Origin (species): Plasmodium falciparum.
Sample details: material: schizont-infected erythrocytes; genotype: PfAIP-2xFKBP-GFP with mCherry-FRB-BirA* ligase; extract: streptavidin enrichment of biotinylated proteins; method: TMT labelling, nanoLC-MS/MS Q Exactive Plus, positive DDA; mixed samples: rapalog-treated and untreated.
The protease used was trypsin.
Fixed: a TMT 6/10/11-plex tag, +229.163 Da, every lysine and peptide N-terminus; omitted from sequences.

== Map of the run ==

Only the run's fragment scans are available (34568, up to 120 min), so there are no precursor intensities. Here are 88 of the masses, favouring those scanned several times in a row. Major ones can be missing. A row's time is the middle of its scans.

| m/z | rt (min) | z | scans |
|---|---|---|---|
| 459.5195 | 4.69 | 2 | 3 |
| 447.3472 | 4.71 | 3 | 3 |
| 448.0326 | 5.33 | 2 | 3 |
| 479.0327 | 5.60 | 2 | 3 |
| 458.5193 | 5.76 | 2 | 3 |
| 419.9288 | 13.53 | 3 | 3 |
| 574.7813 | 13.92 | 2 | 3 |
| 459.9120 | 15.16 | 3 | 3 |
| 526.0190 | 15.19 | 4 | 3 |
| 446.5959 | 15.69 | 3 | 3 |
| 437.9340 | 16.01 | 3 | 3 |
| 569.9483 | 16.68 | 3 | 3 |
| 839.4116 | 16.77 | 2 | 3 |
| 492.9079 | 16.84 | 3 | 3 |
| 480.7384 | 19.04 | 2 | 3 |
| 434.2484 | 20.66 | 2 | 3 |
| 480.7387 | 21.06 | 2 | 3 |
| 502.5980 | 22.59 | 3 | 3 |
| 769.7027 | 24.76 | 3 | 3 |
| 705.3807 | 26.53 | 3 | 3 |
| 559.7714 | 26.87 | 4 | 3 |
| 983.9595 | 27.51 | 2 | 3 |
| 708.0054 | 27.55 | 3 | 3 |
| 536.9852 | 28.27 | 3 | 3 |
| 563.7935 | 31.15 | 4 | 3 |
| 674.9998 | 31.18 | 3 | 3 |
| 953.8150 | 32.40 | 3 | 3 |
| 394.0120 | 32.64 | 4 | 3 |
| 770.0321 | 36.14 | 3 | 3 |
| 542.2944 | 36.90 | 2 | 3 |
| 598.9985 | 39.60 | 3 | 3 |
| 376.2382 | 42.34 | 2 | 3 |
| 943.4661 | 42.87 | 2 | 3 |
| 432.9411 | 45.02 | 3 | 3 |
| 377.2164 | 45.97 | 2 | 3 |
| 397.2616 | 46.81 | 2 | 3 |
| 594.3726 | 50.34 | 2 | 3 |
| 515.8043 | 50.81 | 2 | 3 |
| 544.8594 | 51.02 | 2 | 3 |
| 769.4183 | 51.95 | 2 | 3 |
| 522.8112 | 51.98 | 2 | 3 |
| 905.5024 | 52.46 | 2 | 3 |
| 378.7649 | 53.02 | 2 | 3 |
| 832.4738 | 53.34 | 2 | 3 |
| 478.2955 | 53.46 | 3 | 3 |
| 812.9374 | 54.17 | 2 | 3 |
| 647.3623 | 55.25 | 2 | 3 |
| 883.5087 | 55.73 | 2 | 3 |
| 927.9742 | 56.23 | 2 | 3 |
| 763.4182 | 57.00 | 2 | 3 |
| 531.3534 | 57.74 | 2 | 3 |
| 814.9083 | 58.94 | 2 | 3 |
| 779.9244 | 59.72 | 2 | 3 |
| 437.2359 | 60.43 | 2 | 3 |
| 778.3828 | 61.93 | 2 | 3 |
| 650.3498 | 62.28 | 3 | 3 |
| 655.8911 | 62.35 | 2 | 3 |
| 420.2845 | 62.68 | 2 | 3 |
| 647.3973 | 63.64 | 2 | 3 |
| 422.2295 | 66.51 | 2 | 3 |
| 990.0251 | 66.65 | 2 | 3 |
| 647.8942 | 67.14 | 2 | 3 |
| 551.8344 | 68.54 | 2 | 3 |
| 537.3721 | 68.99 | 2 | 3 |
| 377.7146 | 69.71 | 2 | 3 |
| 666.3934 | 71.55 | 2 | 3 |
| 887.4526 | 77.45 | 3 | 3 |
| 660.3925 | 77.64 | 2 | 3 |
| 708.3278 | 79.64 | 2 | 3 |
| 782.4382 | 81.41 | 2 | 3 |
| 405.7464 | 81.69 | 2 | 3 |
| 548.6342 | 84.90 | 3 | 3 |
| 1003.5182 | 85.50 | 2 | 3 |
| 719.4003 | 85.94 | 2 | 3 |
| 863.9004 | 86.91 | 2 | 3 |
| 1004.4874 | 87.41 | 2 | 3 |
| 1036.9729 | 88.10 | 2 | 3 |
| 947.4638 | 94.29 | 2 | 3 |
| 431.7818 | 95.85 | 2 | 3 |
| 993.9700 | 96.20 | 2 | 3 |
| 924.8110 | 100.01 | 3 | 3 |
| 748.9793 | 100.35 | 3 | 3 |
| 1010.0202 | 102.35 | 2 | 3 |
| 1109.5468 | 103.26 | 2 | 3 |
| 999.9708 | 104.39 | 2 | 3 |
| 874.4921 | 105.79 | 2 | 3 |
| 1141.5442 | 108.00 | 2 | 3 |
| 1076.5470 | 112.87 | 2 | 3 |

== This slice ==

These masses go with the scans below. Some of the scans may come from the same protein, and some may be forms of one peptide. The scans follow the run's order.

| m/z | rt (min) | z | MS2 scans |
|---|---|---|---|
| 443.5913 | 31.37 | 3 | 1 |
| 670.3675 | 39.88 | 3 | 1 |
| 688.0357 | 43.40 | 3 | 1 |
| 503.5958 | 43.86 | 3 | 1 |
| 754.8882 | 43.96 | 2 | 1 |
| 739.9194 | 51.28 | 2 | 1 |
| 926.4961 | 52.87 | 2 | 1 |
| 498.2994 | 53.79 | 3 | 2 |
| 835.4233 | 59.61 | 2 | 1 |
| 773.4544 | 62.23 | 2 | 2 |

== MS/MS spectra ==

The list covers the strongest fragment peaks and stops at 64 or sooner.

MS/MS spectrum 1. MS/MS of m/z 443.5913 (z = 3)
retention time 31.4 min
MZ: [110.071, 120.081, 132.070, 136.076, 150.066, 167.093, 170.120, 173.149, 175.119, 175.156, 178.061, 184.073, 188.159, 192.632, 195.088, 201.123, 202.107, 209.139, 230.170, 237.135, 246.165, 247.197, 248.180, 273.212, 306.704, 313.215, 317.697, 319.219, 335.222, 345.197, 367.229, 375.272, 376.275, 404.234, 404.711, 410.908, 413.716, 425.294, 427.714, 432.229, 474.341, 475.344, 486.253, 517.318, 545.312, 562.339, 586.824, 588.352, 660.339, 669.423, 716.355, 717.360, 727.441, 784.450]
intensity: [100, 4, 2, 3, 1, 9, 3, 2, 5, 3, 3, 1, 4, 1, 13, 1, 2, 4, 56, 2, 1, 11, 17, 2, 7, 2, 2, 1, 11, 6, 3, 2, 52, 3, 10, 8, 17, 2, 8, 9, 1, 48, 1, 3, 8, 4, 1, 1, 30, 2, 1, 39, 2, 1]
Ranking:
* DSLDGHVK, 99%
Source protein: Proteasome activator 28 subunit beta, putative (PF3D7_0907700, Q8I374)
Peak annotations: y1 376.275, y2 475.344, y3++ 306.704, y4 669.423, y5 784.450, b1 345.197, b2 432.229, b3 545.312, b4 660.339, b5 717.360, b6++ 427.714, a2 404.234, a3 517.318, internal GH-CO 167.093, internal GH 195.088, internal SL 201.123, internal HV-CO 209.139, internal HV 237.135, imm H 110.071, tag ion 230.170

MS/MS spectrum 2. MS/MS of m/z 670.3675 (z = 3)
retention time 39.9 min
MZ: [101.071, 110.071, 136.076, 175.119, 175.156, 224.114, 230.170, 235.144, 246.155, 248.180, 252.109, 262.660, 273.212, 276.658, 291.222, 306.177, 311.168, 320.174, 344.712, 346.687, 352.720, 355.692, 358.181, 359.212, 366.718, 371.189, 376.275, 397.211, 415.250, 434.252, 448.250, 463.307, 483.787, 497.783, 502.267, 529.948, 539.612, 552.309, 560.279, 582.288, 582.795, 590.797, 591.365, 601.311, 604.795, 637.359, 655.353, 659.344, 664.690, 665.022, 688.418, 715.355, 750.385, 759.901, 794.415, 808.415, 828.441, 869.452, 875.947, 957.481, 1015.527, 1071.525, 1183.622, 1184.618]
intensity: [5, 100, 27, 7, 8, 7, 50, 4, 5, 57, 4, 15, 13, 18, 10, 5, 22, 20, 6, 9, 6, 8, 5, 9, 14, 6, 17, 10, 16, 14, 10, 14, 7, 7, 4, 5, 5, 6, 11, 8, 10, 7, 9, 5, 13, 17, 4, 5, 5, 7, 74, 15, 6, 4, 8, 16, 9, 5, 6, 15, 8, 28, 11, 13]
Ranking:
* ENQNIENHIPQSK, 99%
Source protein: Translation-enhancing factor (PF3D7_0202400, O96127)
Peak annotations: y1 376.275, y2 463.307, y3 591.365, y4 688.418, y4++ 344.712, b1 359.212, b3 601.311, b4 715.355, b5 828.441, b6 957.481, b7 1071.525, b8++ 604.795, precursor-NH3+++ 664.690, imm Q 101.071, imm H 110.071, tag ion 230.170, precursor-NH3+++ 13C 665.022

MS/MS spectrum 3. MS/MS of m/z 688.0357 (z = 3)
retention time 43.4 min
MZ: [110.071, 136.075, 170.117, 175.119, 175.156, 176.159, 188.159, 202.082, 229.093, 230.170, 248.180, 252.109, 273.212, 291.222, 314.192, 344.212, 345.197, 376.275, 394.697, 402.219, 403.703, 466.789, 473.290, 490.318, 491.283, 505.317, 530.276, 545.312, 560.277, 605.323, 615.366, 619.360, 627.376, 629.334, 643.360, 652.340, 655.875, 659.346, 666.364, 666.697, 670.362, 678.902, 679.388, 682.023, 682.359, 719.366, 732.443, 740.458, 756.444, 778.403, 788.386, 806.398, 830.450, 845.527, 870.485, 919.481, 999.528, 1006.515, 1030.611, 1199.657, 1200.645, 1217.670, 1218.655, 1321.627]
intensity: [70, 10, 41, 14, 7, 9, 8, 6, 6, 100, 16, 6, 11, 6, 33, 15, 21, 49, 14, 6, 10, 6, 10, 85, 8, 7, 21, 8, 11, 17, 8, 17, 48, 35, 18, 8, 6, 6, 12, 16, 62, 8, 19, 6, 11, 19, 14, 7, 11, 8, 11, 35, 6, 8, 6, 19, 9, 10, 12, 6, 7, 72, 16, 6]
Ranking:
* NFNNSISSNNLHNK picked at isotope +1, 98%
Source protein: Asparagine-rich protein (O00895)
Peak annotations: y1 376.275, y2 490.318, y3 627.376, y3++ 314.192, y4 740.458, b1 344.212, b2 491.283, b3 605.323, b4 719.366, b5 806.398, b6 919.481, b7 1006.515, b10 1321.627, y2-NH3 473.290, b5-H2O 788.386, a5 778.403, precursor-NH3+++ 682.023, imm H 110.071, tag ion 230.170, precursor-NH3+++ 13C 682.359

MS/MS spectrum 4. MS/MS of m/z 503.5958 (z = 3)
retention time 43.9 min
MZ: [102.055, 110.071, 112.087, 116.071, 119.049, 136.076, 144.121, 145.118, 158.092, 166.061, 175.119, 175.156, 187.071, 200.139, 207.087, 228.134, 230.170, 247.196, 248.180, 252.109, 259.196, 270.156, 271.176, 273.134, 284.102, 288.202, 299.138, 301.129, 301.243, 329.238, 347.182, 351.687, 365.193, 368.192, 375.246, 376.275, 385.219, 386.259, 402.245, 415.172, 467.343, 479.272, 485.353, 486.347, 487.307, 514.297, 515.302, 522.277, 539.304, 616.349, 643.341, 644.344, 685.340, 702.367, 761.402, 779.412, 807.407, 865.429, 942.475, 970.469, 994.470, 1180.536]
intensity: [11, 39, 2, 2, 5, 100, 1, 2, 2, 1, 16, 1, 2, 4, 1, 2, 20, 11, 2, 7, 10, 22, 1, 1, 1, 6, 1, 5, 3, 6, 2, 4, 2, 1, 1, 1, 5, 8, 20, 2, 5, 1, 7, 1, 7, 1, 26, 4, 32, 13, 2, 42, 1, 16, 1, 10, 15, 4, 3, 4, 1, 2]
Ranking:
* VGEEYYHNLR, 99%
Source protein: SNF2 helicase, putative (PF3D7_0624600, C6KT82)
Peak annotations: y1 175.119, y2 288.202, y3 402.245, y4 539.304, y4++ 270.156, y5 702.367, y5++ 351.687, y6 865.429, y7 994.470, y9 1180.536, b1 329.238, b2 386.259, b3 515.302, b4 644.344, b5 807.407, b6 970.469, y1-NH3 158.092, y2-NH3 271.176, y3-NH3 385.219, y4-NH3 522.277, y5-NH3 685.340, a1 301.243, a3 487.307, a4 616.349, a5 779.412, a6 942.475, internal GE 187.071, internal NL-CO 200.139, internal NL 228.134, internal HN 252.109, internal YH-CO 273.134, internal YH 301.129, internal HNL 365.193, internal YHN 415.172, imm E 102.055, imm H 110.071, imm R-NH3 112.087, imm Y 136.076, tag ion 230.170

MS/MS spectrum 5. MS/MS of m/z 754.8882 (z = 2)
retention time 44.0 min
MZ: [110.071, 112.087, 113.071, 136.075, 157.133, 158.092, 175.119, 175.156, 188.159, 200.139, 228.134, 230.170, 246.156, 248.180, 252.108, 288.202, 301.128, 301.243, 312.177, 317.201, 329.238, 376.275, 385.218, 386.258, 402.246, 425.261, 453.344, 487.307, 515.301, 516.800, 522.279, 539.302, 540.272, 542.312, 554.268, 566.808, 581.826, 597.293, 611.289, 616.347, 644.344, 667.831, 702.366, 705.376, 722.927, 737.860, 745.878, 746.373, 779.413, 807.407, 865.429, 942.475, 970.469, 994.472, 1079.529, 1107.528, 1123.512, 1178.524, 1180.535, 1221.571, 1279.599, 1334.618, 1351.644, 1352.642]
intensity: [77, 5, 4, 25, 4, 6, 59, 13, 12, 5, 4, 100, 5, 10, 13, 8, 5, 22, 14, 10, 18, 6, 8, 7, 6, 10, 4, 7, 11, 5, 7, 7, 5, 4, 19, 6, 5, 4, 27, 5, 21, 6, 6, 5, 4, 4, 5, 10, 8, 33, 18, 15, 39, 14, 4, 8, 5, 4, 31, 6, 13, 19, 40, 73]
Same neutral mass as scan 4, in a different charge state and at about the same time. Shared peaks include scan 4's y1, y2, y3, y4, y5, y6, y7 and y9.
Ranking:
* VGEEYYHNLR, 99%
Source protein: SNF2 helicase, putative (PF3D7_0624600, C6KT82)
Peak annotations: y1 175.119, y2 288.202, y3 402.246, y4 539.302, y5 702.366, y6 865.429, y7 994.472, y8 1123.512, y9 1180.535, b1 329.238, b2 386.258, b3 515.301, b4 644.344, b5 807.407, b6 970.469, b7 1107.528, b7++ 554.268, b8 1221.571, b8++ 611.289, b9++ 667.831, y1-NH3 158.092, y3-NH3 385.218, y4-NH3 522.279, a1 301.243, a3 487.307, a4 616.347, a5 779.413, a6 942.475, a7 1079.529, precursor-H2O++ 745.878, precursor-NH3++ 746.373, internal NL-CO 200.139, internal NL 228.134, internal HN 252.108, internal YH 301.128, imm H 110.071, imm R-NH3 112.087, imm Y 136.075, tag ion 230.170

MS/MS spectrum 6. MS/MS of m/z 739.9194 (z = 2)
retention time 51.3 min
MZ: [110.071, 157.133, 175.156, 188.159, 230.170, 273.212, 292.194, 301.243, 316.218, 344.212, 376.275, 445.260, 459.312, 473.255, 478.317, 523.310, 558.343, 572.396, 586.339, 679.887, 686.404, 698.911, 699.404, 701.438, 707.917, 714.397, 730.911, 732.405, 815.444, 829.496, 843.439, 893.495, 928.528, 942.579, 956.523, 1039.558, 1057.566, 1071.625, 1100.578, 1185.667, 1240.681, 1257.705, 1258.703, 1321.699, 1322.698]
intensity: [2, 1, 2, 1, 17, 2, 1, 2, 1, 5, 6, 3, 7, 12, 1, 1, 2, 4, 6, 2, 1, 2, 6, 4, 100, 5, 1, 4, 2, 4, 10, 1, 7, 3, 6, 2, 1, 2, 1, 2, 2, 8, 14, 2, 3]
Ranking:
* NEIQEIM(ox)K, 99%
Source protein: SNF2 helicase, putative (PF3D7_0624600, C6KT82)
Peak annotations: y1 376.275, y2 523.310, y5 893.495, b1 344.212, b2 473.255, b3 586.339, b4 714.397, b5 843.439, b6 956.523, y2-CH4SO 459.312, y3-CH4SO 572.396, y4-CH4SO 701.438, y5-CH4SO 829.496, y6-CH4SO 942.579, y7-CH4SO 1071.625, b7-CH4SO 1039.558, a1 316.218, a2 445.260, a3 558.343, a4 686.404, a5 815.444, a6 928.528, precursor-CH4SO++ 707.917, precursor-H2O++ 730.911, tag ion 230.170

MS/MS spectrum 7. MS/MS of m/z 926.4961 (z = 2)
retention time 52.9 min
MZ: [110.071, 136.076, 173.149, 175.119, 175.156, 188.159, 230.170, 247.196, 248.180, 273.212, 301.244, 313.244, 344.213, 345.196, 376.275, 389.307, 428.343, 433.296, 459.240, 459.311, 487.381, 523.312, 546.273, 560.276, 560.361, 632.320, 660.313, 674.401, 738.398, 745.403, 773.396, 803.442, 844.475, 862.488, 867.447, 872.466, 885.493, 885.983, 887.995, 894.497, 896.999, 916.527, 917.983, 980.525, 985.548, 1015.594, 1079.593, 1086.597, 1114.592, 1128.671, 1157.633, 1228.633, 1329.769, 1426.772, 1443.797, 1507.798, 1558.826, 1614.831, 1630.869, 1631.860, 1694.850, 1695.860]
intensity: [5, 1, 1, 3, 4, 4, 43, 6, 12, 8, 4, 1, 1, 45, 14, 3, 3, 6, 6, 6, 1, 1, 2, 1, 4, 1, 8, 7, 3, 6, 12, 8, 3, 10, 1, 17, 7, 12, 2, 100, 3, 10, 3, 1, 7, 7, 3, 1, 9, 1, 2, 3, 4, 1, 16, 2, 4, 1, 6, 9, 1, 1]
Ranking:
* N(deam)NSNIVIENTM(ox)K, 98%
Source protein: Asparagine-rich protein (O00895)
Peak annotations: y1 376.275, y2 523.312, y4 738.398, y5 867.447, y6 980.525, y7 1079.593, y11 1507.798, b1 345.196, b2 459.240, b3 546.273, b4 660.313, b5 773.396, b6 872.466, b7 985.548, b8 1114.592, b9 1228.633, y2-CH4SO 459.311, y3-CH4SO 560.361, y4-CH4SO 674.401, y5-CH4SO 803.442, y6-CH4SO 916.527, y7-CH4SO 1015.594, y11-CH4SO 1443.797, y11-H2O++ 745.403, a4 632.320, a6 844.475, a8 1086.597, precursor-CH4SO++ 894.497, precursor-NH3++ 917.983, tag ion 230.170

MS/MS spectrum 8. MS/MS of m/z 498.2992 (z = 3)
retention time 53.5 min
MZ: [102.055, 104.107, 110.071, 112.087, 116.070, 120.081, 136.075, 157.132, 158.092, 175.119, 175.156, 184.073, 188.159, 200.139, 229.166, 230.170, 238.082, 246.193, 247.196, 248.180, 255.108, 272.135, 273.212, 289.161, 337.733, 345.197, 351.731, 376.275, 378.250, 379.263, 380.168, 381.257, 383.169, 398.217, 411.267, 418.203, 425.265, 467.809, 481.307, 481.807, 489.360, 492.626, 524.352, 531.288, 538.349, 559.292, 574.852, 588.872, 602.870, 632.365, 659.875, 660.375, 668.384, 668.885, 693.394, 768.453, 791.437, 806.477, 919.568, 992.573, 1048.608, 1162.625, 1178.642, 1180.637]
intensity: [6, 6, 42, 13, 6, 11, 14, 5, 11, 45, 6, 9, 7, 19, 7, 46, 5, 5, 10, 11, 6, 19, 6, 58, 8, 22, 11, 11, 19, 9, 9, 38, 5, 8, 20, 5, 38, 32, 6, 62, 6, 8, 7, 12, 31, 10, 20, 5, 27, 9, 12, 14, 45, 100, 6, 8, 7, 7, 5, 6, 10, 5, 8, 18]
Ranking:
* DKFIIENR, 85%
* DKFLLENR, 5%
The I/L forms fit the peaks equally well.
Source protein: SNF2 helicase, putative (PF3D7_0624600, C6KT82)
Peak annotations for the leading candidate: y1 175.119, y2 289.161, y3 418.203, y4 531.288, y6 791.437, y7++ 574.852, b1 345.197, b2++ 351.731, b3++ 425.265, b4++ 481.807, b5++ 538.349, b6++ 602.870, y1-NH3 158.092, y2-NH3 272.135, precursor-NH3+++ 492.626, imm E 102.055, imm R-NH3 112.087, imm F 120.081, tag ion 230.170

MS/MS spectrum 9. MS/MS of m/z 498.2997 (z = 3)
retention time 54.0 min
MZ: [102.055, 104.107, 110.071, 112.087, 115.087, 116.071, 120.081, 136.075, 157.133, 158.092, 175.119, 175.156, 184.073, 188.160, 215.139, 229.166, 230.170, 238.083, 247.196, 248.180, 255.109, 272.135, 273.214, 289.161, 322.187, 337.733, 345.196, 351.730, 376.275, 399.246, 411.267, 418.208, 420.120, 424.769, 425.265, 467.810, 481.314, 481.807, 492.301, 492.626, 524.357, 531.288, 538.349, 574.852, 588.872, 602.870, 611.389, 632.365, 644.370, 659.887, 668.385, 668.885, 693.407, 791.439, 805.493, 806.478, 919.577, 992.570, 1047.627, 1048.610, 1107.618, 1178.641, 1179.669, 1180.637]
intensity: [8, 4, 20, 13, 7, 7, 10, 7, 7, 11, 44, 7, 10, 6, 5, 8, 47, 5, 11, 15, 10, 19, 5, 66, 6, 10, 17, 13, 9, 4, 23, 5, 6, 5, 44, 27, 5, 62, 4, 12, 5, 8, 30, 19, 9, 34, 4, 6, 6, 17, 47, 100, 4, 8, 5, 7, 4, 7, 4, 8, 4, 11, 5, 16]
Same precursor as scan 8. The peaks in common include that scan's b5++, b6++, y1, y2, y3, y4, y6 and y7++.
Ranking:
* DKFIIENR, 90%
* DKFLLENR, 5%
The I/L forms fit the peaks equally well.
Source protein: SNF2 helicase, putative (PF3D7_0624600, C6KT82)
Peak annotations for the leading candidate: y1 175.119, y2 289.161, y3 418.208, y4 531.288, y5 644.370, y6 791.439, y7++ 574.852, b1 345.196, b2++ 351.730, b3++ 425.265, b4++ 481.807, b5++ 538.349, b6++ 602.870, b7++ 659.887, y1-NH3 158.092, y2-NH3 272.135, precursor-H2O+++ 492.301, precursor-NH3+++ 492.626, imm E 102.055, imm R-NH3 112.087, imm F 120.081, tag ion 230.170

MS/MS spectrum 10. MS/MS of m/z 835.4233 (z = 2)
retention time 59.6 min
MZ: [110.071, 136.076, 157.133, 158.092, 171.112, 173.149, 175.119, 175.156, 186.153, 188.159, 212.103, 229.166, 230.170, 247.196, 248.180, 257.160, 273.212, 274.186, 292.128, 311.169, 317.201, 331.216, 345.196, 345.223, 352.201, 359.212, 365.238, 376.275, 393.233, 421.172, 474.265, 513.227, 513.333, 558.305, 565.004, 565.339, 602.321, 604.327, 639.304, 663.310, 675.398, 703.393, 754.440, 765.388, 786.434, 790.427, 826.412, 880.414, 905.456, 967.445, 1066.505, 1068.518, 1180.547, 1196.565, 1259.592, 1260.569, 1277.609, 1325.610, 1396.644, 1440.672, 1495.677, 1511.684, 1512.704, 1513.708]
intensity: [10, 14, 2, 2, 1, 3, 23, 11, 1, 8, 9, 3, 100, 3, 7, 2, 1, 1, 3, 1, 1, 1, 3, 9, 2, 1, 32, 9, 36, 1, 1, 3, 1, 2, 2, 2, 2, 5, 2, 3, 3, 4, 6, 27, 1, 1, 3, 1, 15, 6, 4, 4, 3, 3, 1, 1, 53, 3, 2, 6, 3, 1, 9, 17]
Ranking:
* YPNVSDYQEAVR, 99%
Source protein: Proteasome activator 28 subunit beta, putative (PF3D7_0907700, Q8I374)
Peak annotations: y1 175.119, y2 274.186, y3 345.223, y4 474.265, y5 602.321, y6 765.388, y7 880.414, y8 967.445, y9 1066.505, y10 1180.547, y11 1277.609, y11++ 639.304, b1 393.233, b3 604.327, b4 703.393, b5 790.427, b6 905.456, b7 1068.518, b8 1196.565, b9 1325.610, b10 1396.644, y1-NH3 158.092, y2-NH3 257.160, y11-H2O 1259.592, y11-NH3 1260.569, a1 365.238, a4 675.398, precursor-H2O++ 826.412, internal AV 171.112, internal PN 212.103, internal YQ 292.128, internal PNV 311.169, internal YQE 421.172, internal PNVSD 513.227, imm Y 136.076, tag ion 230.170

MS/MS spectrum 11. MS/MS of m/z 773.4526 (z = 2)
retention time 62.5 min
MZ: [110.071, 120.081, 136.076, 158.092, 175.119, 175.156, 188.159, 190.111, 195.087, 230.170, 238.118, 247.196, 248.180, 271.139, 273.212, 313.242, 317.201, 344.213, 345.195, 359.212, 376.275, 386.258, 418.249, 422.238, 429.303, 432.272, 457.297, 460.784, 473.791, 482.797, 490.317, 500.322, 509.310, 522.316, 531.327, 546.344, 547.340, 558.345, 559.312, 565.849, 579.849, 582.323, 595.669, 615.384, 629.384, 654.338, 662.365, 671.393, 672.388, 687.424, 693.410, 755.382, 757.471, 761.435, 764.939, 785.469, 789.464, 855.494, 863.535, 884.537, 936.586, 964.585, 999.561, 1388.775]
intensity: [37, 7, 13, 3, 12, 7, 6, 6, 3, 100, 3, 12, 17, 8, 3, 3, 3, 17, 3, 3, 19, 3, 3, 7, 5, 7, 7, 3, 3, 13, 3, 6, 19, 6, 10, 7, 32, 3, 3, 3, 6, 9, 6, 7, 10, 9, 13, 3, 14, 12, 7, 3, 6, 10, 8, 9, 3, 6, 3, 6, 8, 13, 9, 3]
Ranking:
* NITNIVDGNK, 99%
Source protein: SNF2 helicase, putative (PF3D7_0624600, C6KT82)
Peak annotations: y1 376.275, y2 490.317, y3 547.340, y4 662.365, y5 761.435, b1 344.213, b2 457.297, b3 558.345, b4 672.388, b5 785.469, b6 884.537, b7 999.561, a2 429.303, a5 757.471, precursor-NH3++ 764.939, tag ion 230.170

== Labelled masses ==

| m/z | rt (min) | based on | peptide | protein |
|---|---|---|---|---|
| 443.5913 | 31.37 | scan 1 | DSLDGHVK | Proteasome activator 28 subunit beta, putative (Q8I374) |
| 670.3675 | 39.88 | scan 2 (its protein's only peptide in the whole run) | ENQNIENHIPQSK | Translation-enhancing factor (O96127) (rests on one peptide) |
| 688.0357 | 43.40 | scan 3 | NFNNSISSNNLHNK picked at isotope +1 | Asparagine-rich protein (O00895) |
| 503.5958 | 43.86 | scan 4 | VGEEYYHNLR | SNF2 helicase, putative (C6KT82) |
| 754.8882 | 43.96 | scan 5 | VGEEYYHNLR | SNF2 helicase, putative (C6KT82) |
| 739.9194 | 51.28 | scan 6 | NEIQEIM(ox)K | SNF2 helicase, putative (C6KT82) |
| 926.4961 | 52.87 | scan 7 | N(deam)NSNIVIENTM(ox)K | Asparagine-rich protein (O00895) |
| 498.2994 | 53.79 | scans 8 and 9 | DKFIIENR | SNF2 helicase, putative (C6KT82) |
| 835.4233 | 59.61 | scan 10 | YPNVSDYQEAVR | Proteasome activator 28 subunit beta, putative (Q8I374) |
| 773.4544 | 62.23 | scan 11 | NITNIVDGNK | SNF2 helicase, putative (C6KT82) |

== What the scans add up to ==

- Scans 1 and 10: 2 peptides of Proteasome activator 28 subunit beta, putative (PF3D7_0907700, Q8I374). These scans cover residues 103-110 and 219-230 of its 279 residues.
- Scans 3 and 7: 2 peptides of Asparagine-rich protein (O00895). These scans cover residues 393-406 and 512-523 of its 1157 residues.
- Scans 4, 5, 6, 8, 9 and 11: 4 peptides of SNF2 helicase, putative (PF3D7_0624600, C6KT82). These scans cover residues 205-212, 1536-1545, 1617-1624 and 1777-1786 of its 2719 residues.